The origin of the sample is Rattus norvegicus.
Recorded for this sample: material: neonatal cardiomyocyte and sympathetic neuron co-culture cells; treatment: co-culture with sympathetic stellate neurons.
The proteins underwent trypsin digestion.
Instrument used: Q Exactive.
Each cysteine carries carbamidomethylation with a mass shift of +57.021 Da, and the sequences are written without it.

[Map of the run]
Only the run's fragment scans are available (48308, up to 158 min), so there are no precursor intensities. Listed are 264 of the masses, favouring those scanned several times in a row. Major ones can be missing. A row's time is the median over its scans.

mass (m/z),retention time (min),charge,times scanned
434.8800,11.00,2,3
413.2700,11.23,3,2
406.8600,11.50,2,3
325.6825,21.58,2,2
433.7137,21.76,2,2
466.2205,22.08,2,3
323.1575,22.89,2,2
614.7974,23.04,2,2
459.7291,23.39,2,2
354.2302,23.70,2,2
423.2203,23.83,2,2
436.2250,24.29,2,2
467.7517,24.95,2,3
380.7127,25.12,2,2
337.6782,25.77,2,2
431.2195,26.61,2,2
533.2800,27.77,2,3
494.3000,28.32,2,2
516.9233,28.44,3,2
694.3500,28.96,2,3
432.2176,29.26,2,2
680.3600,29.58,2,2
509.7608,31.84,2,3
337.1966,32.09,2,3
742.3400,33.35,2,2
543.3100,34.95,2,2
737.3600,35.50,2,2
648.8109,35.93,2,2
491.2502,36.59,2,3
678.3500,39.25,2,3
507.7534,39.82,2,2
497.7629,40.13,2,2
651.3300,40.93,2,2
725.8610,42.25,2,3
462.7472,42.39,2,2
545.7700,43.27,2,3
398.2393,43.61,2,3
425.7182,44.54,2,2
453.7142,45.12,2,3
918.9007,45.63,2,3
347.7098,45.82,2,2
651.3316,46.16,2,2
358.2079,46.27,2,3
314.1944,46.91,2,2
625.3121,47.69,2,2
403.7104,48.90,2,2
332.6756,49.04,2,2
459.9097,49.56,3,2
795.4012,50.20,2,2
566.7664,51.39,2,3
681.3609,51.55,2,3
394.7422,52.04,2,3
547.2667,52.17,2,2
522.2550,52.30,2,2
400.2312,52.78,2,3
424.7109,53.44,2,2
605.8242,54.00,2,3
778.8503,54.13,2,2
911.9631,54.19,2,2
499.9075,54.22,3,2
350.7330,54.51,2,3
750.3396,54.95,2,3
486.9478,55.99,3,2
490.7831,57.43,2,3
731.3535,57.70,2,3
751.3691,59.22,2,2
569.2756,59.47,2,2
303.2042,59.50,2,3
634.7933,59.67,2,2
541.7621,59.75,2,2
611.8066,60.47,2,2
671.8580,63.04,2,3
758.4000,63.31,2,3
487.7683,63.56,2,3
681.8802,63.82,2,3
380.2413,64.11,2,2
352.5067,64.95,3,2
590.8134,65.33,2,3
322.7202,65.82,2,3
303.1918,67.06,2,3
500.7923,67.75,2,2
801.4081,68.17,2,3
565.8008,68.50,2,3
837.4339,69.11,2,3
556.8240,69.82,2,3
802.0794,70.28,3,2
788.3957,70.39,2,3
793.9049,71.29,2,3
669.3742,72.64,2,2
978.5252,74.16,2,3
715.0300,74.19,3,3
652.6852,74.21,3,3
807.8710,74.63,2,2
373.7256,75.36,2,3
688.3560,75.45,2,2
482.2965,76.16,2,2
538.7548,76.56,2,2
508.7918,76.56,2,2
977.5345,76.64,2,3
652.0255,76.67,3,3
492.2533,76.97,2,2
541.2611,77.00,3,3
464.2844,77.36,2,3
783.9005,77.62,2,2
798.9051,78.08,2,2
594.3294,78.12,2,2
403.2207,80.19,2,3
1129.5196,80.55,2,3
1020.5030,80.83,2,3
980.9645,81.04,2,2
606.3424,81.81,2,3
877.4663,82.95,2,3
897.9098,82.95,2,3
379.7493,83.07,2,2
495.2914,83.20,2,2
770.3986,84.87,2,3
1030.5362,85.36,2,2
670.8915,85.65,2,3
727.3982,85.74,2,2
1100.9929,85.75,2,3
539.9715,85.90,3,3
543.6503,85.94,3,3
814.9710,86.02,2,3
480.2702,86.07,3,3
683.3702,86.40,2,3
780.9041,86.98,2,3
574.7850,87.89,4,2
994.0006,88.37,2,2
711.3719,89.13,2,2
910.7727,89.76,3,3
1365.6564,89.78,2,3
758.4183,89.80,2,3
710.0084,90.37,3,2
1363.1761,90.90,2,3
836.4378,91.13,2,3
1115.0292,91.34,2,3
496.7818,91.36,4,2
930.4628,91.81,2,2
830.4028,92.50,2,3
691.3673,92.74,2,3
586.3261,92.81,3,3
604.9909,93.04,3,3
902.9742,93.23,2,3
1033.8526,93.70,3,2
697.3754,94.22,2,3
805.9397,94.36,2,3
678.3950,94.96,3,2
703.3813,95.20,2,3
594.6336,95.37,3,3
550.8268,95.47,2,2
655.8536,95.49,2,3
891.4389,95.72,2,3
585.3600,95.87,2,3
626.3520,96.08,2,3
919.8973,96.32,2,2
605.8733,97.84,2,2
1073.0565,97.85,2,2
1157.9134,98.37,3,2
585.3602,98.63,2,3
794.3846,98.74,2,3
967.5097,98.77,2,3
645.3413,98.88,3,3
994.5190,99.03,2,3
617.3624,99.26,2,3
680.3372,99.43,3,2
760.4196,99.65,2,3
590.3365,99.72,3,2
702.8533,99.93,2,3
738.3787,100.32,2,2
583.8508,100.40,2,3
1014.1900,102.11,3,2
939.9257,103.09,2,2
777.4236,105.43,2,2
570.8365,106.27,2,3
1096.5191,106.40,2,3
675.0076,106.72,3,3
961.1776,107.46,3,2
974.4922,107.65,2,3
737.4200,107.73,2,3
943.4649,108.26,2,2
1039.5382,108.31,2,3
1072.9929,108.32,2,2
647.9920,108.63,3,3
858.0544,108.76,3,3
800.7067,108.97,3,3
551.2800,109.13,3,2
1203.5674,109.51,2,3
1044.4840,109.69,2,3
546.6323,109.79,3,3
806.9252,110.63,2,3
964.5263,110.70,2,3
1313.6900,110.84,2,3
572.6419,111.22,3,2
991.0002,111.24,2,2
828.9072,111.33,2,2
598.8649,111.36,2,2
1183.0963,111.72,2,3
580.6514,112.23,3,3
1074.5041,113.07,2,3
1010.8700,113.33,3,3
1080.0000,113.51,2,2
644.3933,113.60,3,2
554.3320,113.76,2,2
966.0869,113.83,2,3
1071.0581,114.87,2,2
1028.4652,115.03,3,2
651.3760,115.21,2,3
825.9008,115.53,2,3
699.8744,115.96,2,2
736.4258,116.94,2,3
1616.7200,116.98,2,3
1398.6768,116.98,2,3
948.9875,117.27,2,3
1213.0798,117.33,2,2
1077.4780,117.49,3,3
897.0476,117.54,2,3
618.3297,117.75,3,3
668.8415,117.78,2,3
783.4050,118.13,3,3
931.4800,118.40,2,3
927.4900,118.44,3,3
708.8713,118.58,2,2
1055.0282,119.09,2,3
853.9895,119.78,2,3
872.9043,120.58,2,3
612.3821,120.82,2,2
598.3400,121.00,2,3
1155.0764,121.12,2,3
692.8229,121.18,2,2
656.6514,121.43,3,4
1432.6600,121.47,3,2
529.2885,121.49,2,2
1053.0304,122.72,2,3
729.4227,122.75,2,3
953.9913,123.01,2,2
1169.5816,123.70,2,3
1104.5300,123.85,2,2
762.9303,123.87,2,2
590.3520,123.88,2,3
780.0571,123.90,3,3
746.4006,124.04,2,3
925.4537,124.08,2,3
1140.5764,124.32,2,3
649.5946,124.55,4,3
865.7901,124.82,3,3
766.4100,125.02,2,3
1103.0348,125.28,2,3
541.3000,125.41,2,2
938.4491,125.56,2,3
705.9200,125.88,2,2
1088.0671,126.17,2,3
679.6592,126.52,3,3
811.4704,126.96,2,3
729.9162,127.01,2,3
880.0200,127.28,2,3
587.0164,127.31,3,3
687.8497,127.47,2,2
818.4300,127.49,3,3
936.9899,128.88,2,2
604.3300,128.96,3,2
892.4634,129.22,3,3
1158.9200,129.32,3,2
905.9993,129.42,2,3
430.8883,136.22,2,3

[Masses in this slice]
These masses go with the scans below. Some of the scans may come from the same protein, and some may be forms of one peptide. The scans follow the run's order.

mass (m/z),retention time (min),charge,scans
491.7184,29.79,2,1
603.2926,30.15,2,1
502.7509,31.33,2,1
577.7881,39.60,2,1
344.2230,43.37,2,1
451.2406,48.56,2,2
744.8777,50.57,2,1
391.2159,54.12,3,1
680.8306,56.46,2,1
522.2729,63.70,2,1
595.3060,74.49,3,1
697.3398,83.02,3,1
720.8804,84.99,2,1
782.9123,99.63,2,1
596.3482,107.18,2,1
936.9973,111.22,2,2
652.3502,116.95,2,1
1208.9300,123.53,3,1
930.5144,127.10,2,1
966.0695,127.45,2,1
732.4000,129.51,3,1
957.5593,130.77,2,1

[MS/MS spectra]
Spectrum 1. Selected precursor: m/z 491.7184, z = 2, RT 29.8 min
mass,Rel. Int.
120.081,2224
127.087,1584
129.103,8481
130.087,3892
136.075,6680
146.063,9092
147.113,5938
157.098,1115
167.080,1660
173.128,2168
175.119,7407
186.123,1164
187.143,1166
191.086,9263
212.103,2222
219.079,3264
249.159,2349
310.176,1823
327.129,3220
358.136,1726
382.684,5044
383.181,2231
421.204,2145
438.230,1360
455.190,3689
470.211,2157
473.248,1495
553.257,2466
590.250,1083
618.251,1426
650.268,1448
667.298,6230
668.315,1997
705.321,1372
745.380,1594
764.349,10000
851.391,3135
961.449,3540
Best match: MSPNDQYK
Confidence: 99%
Marked peaks: 129.10 = y1-H2O, 130.09 = y1-NH3, 136.08 = imm Y, 147.11 = y1, 191.09 = a2, 212.10 = int PN, 219.08 = b2, 310.18 = y2, 327.13 = int PND, 358.14 = int NDQ, 382.68 = y6^2, 421.20 = y3-NH3, 438.23 = y3, 455.19 = int PNDQ, 553.26 = y4, 618.25 = int PNDQY, 650.27 = y5-NH3, 667.30 = y5, 764.35 = y6, 851.39 = y7

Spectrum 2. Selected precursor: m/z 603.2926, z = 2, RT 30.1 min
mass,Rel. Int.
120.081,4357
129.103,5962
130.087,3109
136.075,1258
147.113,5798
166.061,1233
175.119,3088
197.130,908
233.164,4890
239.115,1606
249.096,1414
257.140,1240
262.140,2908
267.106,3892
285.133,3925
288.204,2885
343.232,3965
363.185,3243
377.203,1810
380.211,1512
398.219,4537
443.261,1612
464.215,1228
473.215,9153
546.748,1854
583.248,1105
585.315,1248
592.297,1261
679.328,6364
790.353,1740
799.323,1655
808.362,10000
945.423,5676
Best match: IFHESTQTDK
Confidence: 99%
Marked peaks: 120.08 = imm F, 129.10 = y1-H2O, 130.09 = y1-NH3, 147.11 = y1, 233.16 = a2, 239.12 = int HE-CO, 249.10 = int HE-H2O, 257.14 = int FH-CO, 262.14 = y2, 267.11 = int HE, 285.13 = int FH, 363.19 = y3, 380.21 = b3-H2O, 398.22 = b3, 464.22 = b8-NH3^2, 473.22 = y8^2, 546.75 = y9^2, 592.30 = y5, 679.33 = y6, 790.35 = y7-H2O, 808.36 = y7, 945.42 = y8

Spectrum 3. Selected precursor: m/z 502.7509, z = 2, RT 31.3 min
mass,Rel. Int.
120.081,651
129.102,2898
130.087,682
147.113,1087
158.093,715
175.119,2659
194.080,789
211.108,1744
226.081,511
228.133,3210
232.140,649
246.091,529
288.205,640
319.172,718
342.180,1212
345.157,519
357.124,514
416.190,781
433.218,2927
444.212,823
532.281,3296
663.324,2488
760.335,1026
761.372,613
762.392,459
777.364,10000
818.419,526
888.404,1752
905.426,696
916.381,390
Best match: VQNMVNSGR
Confidence: 99%
Marked peaks: 158.09 = y1-NH3, 175.12 = y1, 211.11 = b2-NH3, 228.13 = b2, 232.14 = y2, 246.09 = int NM, 319.17 = y3, 342.18 = b3, 345.16 = int NMV, 416.19 = y4-NH3, 433.22 = y4, 444.21 = y8-H2O^2, 532.28 = y5, 663.32 = y6, 760.34 = y7-NH3, 777.36 = y7, 888.40 = y8-NH3, 905.43 = y8

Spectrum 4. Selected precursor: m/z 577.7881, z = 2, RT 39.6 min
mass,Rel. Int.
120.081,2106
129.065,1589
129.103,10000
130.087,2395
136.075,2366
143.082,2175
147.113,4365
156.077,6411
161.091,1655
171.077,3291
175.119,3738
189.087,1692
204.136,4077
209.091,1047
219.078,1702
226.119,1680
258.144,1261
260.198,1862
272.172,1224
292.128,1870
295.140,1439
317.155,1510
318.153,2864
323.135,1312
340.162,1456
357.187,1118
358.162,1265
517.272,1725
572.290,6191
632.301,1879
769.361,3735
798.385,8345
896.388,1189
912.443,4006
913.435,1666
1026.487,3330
Best match: KNNPEPWNR
Confidence: 99%
Marked peaks: 175.12 = y1, 226.12 = b2-NH3, 340.16 = b3-NH3, 357.19 = b3, 572.29 = y4, 798.39 = y6, 912.44 = y7, 1026.49 = y8

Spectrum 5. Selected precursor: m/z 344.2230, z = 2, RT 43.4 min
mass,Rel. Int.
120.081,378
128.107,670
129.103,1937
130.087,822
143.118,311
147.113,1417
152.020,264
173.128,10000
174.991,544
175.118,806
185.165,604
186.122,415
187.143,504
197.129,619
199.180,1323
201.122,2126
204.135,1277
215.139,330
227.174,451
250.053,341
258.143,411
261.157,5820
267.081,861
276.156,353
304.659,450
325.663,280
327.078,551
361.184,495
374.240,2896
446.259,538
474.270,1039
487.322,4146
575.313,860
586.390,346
Best match: TVIIGGK
Confidence: 95%
Marked peaks: 129.10 = y1-H2O, 130.09 = y1-NH3, 147.11 = y1, 173.13 = a2, 186.12 = y2-H2O, 199.18 = int II-CO, 201.12 = b2, 204.14 = y2, 227.17 = int II, 261.16 = y3, 374.24 = y4, 487.32 = y5, 586.39 = y6

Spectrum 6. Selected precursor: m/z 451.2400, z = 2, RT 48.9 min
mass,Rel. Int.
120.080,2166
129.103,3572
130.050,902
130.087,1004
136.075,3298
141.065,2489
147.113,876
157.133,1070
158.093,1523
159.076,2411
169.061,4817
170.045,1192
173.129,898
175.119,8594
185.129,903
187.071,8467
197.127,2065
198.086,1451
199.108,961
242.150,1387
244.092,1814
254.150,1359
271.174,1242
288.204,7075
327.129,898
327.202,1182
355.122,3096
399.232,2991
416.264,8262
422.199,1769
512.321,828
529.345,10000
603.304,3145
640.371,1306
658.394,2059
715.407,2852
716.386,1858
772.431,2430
Best match: EGGELQLR
Confidence: 99%
Marked peaks: 158.09 = y1-NH3, 159.08 = a2, 169.06 = b2-H2O, 175.12 = y1, 187.07 = b2, 242.15 = int LQ, 244.09 = b3, 271.17 = y2-NH3, 288.20 = y2, 355.12 = b4-H2O, 399.23 = y3-NH3, 416.26 = y3, 512.32 = y4-NH3, 529.35 = y4, 640.37 = y5-H2O, 658.39 = y5, 715.41 = y6, 772.43 = y7

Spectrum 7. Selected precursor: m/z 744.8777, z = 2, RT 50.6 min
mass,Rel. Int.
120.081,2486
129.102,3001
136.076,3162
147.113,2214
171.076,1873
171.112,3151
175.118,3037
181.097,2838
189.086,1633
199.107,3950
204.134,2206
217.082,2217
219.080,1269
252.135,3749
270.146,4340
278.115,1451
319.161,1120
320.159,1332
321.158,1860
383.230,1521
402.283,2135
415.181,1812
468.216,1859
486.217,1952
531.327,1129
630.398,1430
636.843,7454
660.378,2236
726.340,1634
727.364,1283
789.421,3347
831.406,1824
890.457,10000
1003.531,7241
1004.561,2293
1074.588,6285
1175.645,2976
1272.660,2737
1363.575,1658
Best match: TDPTALTEEEVRK
Confidence: 99%
Marked peaks: 129.10 = y1-H2O, 147.11 = y1, 171.11 = int PT-CO, 181.10 = int PT-H2O, 189.09 = a2, 199.11 = int PT, 217.08 = b2, 252.14 = int PTA-H2O, 270.15 = int PTA, 383.23 = int PTAL, 402.28 = y3, 415.18 = b4, 468.22 = b5-H2O, 486.22 = b5, 531.33 = y4, 636.84 = y11^2, 660.38 = y5, 789.42 = y6, 890.46 = y7, 1003.53 = y8, 1074.59 = y9, 1175.65 = y10, 1272.66 = y11

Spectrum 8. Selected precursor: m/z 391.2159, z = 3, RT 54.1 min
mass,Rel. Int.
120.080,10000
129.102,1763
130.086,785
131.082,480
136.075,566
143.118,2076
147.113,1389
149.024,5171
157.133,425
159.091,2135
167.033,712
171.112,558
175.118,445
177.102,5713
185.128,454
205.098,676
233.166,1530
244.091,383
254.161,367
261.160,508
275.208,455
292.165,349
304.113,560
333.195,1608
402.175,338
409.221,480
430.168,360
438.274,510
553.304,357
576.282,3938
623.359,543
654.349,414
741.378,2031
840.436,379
Best match: FLAVSTDYKK
Confidence: 99%
Marked peaks: 120.08 = imm F, 129.10 = y1-H2O, 130.09 = y1-NH3, 136.08 = imm Y, 147.11 = y1, 233.17 = a2, 261.16 = b2, 275.21 = y2, 304.11 = int STD, 438.27 = y3, 553.30 = y4, 654.35 = y5, 741.38 = y6, 840.44 = y7

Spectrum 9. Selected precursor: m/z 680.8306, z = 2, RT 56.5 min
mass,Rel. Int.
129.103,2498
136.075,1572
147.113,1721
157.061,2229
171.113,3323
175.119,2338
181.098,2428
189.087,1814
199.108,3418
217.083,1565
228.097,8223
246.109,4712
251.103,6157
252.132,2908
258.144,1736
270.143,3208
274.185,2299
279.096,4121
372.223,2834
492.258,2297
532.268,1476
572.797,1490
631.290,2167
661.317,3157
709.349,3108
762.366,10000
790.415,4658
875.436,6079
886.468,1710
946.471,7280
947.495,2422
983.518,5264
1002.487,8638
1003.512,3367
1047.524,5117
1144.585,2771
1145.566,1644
Compared with scan 7, the neutral mass is about 128.09 Da lighter. Recurring here: scan 7's b2. Moved by the same mass: scan 7's y3 to 274.19 (y2 here), y6 to 661.32 (y5 here), y7 to 762.37 (y6 here), y8 to 875.44 (y7 here), y11 to 1144.59 (y10 here).
Best match: TDPTALTEEEVR
Confidence: 99%
Marked peaks: 175.12 = y1, 189.09 = a2, 217.08 = b2, 252.13 = int PTA-H2O, 270.14 = int PTA, 274.19 = y2, 532.27 = y4, 572.80 = y10^2, 661.32 = y5, 762.37 = y6, 875.44 = y7, 946.47 = y8, 1047.52 = y9, 1144.59 = y10

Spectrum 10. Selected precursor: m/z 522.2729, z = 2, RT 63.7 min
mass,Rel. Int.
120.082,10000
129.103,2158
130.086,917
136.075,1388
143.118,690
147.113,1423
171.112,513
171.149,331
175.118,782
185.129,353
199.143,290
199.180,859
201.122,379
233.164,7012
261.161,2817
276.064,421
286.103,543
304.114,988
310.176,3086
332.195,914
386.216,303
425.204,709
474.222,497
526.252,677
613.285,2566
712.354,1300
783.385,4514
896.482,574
Relative to scan 8, the neutral mass is about 128.09 Da lighter. Recurring here: that scan's b2 and y1. Shifted by that mass: that scan's y3 to 310.18 (y2 here), y4 to 425.20 (y3 here), y5 to 526.25 (y4 here), y6 to 613.29 (y5 here), y7 to 712.35 (y6 here).
Best match: FLAVSTDYK
Confidence: 99%
Marked peaks: 120.08 = imm F, 129.10 = y1-H2O, 130.09 = y1-NH3, 136.08 = imm Y, 143.12 = int AV-CO, 147.11 = y1, 171.11 = int AV, 185.13 = int LA, 233.16 = a2, 261.16 = b2, 286.10 = int STD-H2O, 304.11 = int STD, 310.18 = y2, 332.20 = b3, 425.20 = y3, 526.25 = y4, 613.29 = y5, 712.35 = y6, 783.39 = y7, 896.48 = y8

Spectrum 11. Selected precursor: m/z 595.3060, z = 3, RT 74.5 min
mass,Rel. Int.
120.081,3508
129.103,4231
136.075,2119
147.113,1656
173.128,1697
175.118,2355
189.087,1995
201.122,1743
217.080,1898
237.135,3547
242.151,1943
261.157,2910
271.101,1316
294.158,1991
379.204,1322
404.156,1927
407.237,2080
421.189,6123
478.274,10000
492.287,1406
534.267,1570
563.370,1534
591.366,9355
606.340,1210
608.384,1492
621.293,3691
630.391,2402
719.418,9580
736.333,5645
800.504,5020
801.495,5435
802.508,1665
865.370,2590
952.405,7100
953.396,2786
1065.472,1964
Best match: VHGLALQISEDSLCNK
Confidence: 99%
Marked peaks: 129.10 = y1-H2O, 147.11 = y1, 173.13 = int IS-CO, 189.09 = int SE-CO, 201.12 = int IS, 217.08 = int SE, 237.14 = b2, 242.15 = int LQ, 261.16 = y2, 294.16 = b3, 404.16 = y3-NH3, 407.24 = b4, 421.19 = y3, 478.27 = b5, 534.27 = y4, 563.37 = a6, 591.37 = b6, 621.29 = y5, 719.42 = b7, 736.33 = y6, 865.37 = y7, 952.41 = y8, 1065.47 = y9

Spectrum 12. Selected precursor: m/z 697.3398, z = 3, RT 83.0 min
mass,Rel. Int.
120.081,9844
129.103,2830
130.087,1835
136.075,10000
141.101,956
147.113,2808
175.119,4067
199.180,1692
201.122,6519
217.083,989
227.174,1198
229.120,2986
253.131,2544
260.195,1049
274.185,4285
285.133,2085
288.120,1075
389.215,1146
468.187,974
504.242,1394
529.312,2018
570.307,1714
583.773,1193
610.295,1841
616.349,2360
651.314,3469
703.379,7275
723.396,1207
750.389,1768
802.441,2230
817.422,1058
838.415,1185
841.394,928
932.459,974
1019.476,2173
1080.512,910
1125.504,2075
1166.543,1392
Best match: HFPVEIDTADYVSSGPSIR
Confidence: 90%
Marked peaks: 120.08 = imm F, 136.08 = imm Y, 175.12 = y1, 201.12 = int SI, 217.08 = int DT, 229.12 = int VE, 285.13 = b2, 288.12 = int DTA, 529.31 = y5, 610.30 = b5, 616.35 = y6, 703.38 = y7, 723.40 = b6, 802.44 = y8, 838.42 = b7, 1080.51 = y10, 1125.50 = b10

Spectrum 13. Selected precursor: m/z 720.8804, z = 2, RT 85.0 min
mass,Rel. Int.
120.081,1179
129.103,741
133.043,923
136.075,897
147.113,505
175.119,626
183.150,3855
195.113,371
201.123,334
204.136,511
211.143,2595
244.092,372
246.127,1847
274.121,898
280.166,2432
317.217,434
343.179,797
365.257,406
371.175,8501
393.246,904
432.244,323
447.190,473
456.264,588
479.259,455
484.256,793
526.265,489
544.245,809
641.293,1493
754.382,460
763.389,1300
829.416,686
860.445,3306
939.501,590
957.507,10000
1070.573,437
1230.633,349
Best match: PICIPPPYADLGK
Confidence: 99%
Marked peaks: 129.10 = y1-H2O, 133.04 = imm C(cam), 136.08 = imm Y, 147.11 = y1, 183.15 = a2, 195.11 = int PP, 204.14 = y2, 211.14 = b2, 246.13 = int IC-CO, 274.12 = int IC, 317.22 = y3, 343.18 = a3, 371.18 = b3, 432.24 = y4, 456.26 = a4, 479.26 = y9^2, 484.26 = b4, 526.27 = int PPPYA, 641.29 = int PPPYAD, 763.39 = y7, 860.45 = y8, 939.50 = y9-H2O, 957.51 = y9, 1070.57 = y10, 1230.63 = y11

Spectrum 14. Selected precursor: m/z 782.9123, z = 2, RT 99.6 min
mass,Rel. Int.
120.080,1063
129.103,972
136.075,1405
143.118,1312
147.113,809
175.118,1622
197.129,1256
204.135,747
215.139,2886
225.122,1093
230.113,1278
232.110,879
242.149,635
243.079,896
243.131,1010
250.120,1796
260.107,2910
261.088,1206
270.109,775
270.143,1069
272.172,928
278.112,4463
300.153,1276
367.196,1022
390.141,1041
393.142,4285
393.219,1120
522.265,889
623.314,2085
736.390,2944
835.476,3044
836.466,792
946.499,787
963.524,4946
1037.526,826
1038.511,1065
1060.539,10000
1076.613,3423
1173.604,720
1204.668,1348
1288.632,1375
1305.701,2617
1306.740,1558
Best match: VCTQLQVLTEAFR
Confidence: 99%
Marked peaks: 120.08 = imm F, 175.12 = y1, 232.11 = a2, 260.11 = b2, 390.14 = int CTQ, 393.22 = y3, 522.27 = y4, 623.31 = y5, 736.39 = y6, 835.48 = y7, 946.50 = y8-NH3, 963.52 = y8, 1076.61 = y9, 1204.67 = y10, 1305.70 = y11

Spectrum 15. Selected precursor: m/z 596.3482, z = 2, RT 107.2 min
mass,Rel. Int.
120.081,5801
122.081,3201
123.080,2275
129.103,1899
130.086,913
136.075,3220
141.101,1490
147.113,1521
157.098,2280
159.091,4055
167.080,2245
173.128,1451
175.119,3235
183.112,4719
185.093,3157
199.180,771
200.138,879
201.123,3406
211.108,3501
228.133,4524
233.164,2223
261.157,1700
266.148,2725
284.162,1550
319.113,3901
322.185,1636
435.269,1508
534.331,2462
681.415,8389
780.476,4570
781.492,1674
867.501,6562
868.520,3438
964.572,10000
Best match: LNPSVFVIFR
Confidence: 99%
Marked peaks: 120.08 = imm F, 175.12 = y1, 200.14 = a2, 211.11 = b2-NH3, 228.13 = b2, 233.16 = int IF-CO, 261.16 = int IF, 322.19 = y2, 435.27 = y3, 534.33 = y4, 681.42 = y5, 780.48 = y6, 867.50 = y7, 964.57 = y8

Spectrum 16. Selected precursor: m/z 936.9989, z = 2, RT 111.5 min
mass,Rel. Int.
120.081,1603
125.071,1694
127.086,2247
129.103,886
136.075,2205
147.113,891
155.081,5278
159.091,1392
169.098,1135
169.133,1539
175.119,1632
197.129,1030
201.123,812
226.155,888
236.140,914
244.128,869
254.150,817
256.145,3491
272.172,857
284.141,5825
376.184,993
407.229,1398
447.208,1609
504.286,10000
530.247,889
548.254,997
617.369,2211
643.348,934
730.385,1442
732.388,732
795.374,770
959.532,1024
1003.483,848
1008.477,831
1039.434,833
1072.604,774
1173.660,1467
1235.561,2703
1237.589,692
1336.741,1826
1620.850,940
Best match: GPVPWYTINLDLPPYK
Confidence: 99%
Marked peaks: 127.09 = a2, 129.10 = y1-H2O, 136.08 = imm Y, 147.11 = y1, 155.08 = b2, 159.09 = imm W, 169.13 = int PV-CO, 197.13 = int PV, 226.16 = a3, 236.14 = b3-H2O, 254.15 = b3, 256.15 = int PW-CO, 284.14 = int PW, 407.23 = y3, 504.29 = y4, 548.25 = int PWYT, 617.37 = y5, 732.39 = y6, 959.53 = y8, 1072.60 = y9, 1173.66 = y10, 1336.74 = y11

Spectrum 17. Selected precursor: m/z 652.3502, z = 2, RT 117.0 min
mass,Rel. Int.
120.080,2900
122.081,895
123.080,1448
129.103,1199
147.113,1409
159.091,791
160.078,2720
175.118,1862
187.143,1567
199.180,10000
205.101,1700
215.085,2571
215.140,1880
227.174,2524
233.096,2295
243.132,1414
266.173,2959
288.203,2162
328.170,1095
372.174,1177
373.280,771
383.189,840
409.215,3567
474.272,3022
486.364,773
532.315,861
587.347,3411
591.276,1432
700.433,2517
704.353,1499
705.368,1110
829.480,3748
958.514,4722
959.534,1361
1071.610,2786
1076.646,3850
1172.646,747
Best match: MTLEELLGEIR
Confidence: 99%
Marked peaks: 175.12 = y1, 187.14 = int TL-CO, 199.18 = int LL-CO, 205.10 = a2, 215.09 = b2-H2O, 215.14 = int TL, 227.17 = int LL, 233.10 = b2, 243.13 = int LE, 288.20 = y2, 328.17 = b3-H2O, 372.17 = int LEE, 474.27 = y4, 587.35 = y5, 700.43 = y6, 829.48 = y7, 958.51 = y8, 1071.61 = y9, 1172.65 = y10

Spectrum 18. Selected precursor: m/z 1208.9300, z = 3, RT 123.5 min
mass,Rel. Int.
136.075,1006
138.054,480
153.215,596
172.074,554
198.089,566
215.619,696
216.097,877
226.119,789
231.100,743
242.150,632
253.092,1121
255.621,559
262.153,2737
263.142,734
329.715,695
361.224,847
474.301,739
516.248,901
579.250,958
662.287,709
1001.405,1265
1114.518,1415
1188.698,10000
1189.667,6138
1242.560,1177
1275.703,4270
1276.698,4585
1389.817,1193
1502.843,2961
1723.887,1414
Best match: DHSGSISSTELQQALSQMGYNLSPQ[Deamidated]FTQLLVSR via the M+1 peak
Confidence: 40%
Not ruled out: DHSGSISSTELQQALSQMGYNLSPQFTQ[Deamidated]LLVSR via the M+1 peak (35%); DHSGSISSTELQQALSQMGYNLSPQFTQLLVSR via the M+2 peak (15%)
Marked peaks for the first candidate: 136.08 = imm Y, 198.09 = int SQ-H2O, 216.10 = int SQ, 231.10 = int TE, 242.15 = int LQ, 253.09 = b2, 262.15 = y2, 361.22 = y3, 474.30 = y4, 579.25 = b6-H2O, 1001.41 = b10, 1114.52 = b11, 1189.67 = y10, 1242.56 = b12, 1276.70 = y11, 1723.89 = y15

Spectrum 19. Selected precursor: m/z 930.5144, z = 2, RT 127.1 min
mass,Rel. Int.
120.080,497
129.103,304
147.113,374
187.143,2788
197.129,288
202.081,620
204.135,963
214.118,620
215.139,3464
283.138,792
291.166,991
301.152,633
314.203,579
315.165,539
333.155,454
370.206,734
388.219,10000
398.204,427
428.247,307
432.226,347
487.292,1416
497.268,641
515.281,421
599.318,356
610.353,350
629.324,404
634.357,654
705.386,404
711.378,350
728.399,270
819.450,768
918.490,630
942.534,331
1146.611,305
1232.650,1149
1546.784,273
Best match: TLVNSISNLVNAFVPSGK
Confidence: 99%
Marked peaks: 120.08 = imm F, 129.10 = y1-H2O, 147.11 = y1, 187.14 = a2, 197.13 = b2-H2O, 202.08 = int NS, 204.14 = y2, 214.12 = int VN, 215.14 = b2, 283.14 = int VNS-H2O, 291.17 = y3, 301.15 = int VNS, 314.20 = b3, 315.17 = int NSI, 333.16 = int NAF, 370.21 = y4-H2O, 388.22 = y4, 428.25 = b4, 432.23 = int VNAF, 487.29 = y5, 497.27 = b5-H2O, 515.28 = b5, 610.35 = b6-H2O, 634.36 = y6, 705.39 = y7, 819.45 = y8, 918.49 = y9, 942.53 = b9, 1232.65 = y12

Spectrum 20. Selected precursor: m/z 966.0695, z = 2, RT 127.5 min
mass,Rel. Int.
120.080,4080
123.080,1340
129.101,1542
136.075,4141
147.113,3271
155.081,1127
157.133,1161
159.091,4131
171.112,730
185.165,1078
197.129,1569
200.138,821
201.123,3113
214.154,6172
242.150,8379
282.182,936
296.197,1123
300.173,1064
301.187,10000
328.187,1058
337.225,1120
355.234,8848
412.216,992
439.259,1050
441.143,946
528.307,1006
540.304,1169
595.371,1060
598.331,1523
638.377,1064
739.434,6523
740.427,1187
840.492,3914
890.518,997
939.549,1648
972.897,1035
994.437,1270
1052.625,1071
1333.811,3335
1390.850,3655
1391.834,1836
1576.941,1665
Best match: QLLWGPALLVTPVLEPGK
Confidence: 98%
Marked peaks: 129.10 = y1-H2O, 147.11 = y1, 155.08 = int GP, 159.09 = imm W, 197.13 = int PV, 201.12 = int VT, 214.15 = a2, 242.15 = b2, 282.18 = int PAL, 300.17 = int LW, 301.19 = y3, 337.23 = b3-H2O, 355.23 = b3, 412.22 = y4-H2O, 439.26 = int PVLE, 598.33 = b5, 739.43 = y7, 840.49 = y8, 939.55 = y9, 1052.63 = y10, 1333.81 = y13, 1390.85 = y14

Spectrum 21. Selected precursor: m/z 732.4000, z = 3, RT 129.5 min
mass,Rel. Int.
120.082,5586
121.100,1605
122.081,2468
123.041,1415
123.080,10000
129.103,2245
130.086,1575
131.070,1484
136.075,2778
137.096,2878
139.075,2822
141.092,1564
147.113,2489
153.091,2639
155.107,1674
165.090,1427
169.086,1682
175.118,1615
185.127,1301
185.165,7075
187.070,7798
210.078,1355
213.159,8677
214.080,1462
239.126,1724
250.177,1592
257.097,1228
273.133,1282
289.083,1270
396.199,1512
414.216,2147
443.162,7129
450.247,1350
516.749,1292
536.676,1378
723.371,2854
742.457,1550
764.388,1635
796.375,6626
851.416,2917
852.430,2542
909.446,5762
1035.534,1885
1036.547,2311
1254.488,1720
Best match: VLVIGAHGPLEAALQCLFQR via the M+3 peak
Confidence: 70%
Marked peaks: 120.08 = imm F, 175.12 = y1, 185.17 = a2, 213.16 = b2, 450.25 = y3, 851.42 = y6, 1035.53 = y8, 1036.55 = y8 iso1

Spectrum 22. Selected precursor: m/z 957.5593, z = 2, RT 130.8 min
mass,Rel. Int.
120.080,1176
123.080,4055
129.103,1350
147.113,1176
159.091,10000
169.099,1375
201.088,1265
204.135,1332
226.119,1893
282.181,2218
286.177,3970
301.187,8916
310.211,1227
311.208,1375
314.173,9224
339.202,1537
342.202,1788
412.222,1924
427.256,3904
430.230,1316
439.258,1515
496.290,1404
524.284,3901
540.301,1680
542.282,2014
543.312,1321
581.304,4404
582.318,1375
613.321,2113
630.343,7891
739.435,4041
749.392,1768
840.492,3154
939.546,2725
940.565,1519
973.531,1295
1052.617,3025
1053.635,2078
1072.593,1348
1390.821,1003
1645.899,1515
Compared with scan 20, this peptide measures about 17.02 Da lighter. Recurring here: that scan's y1, y3, y7, y8, y9, y10 and y14. Moved by the same mass: scan 20's b5 to 581.30.
Best match: [Gln->pyro-Glu]-QLLWGPALLVTPVLEPGK
Confidence: 99%
Marked peaks: 129.10 = y1-H2O, 147.11 = y1, 159.09 = imm W, 204.14 = y2, 226.12 = int GPA, 282.18 = int PAL, 301.19 = y3, 310.21 = a3, 339.20 = int GPAL, 342.20 = int VLE, 412.22 = y4-H2O, 430.23 = y4, 496.29 = a4, 524.28 = b4, 543.31 = y5, 581.30 = b5, 739.44 = y7, 749.39 = b7, 840.49 = y8, 939.55 = y9, 1052.62 = y10, 1390.82 = y14

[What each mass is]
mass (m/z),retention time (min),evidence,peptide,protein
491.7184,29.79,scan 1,MSPNDQYK,Ndufa4l2
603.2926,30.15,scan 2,IFHESTQTDK,Mthfd1l
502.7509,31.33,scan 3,VQNMVNSGR,Mthfd1l
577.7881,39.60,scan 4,KNNPEPWNR,Ndufa4l2
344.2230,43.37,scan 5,TVIIGGK,Pygl
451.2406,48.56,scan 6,EGGELQLR,Gaa
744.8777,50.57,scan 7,TDPTALTEEEVRK,Mthfd1l
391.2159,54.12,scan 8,FLAVSTDYKK,Ndufa4l2
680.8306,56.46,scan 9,TDPTALTEEEVR,Mthfd1l
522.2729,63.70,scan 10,FLAVSTDYK,Ndufa4l2
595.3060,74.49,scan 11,VHGLALQISEDSLCNK,Mthfd1l
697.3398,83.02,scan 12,HFPVEIDTADYVSSGPSIR,Mrps35
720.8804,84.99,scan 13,PICIPPPYADLGK,Vdac2
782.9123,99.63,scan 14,VCTQLQVLTEAFR,Pef1
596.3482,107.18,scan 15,LNPSVFVIFR,Zc3hav1
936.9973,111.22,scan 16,GPVPWYTINLDLPPYK,Asah1
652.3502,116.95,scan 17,MTLEELLGEIR,Zc3hav1
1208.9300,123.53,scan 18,DHSGSISSTELQQALSQMGYNLSPQ[Deamidated]FTQLLVSR via the M+1 peak (uncertain),Pef1
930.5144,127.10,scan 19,TLVNSISNLVNAFVPSGK,Asah1
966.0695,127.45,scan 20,QLLWGPALLVTPVLEPGK,a variant or close relative of Gaa
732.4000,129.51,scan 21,VLVIGAHGPLEAALQCLFQR via the M+3 peak (uncertain),"Mthfd1l, if the peptide is right"
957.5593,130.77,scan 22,[Gln->pyro-Glu]-QLLWGPALLVTPVLEPGK,a variant or close relative of Gaa

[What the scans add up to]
- Scans 1, 4, 8 and 10: 4 peptides of NDUFA4, mitochondrial complex associated like 2 (Ndufa4l2, D3ZXX8). These scans cover residues 53-79 of its 87 residues.
- Scans 2, 3, 7, 9 and 11: 5 peptides of Monofunctional C1-tetrahydrofolate synthase, mitochondrial (Mthfd1l, B2GUZ3). These scans cover residues 152-167, 326-334, 506-515 and 547-559 of its 977 residues. Scan 21 may belong here too.
- Scans 6, 20 and 22: 2 peptides of Lysosomal alpha-glucosidase (Gaa, Q6P7A9) or of its close relatives.
- Scans 14 and 18: 2 peptides of Peflin (Pef1, Q641Z8). These scans cover residues 195-227 and 245-257 of its 283 residues.
- Scans 15 and 17: 2 peptides of Zinc finger CCCH-type antiviral protein 1 (Zc3hav1, F7F0B1). These scans cover residues 21-31 and 948-957 of its 981 residues.
- Scans 16 and 19: 2 peptides of Acid ceramidase (Asah1, Q6P7S1). These scans cover residues 44-59 and 74-91 of its 394 residues.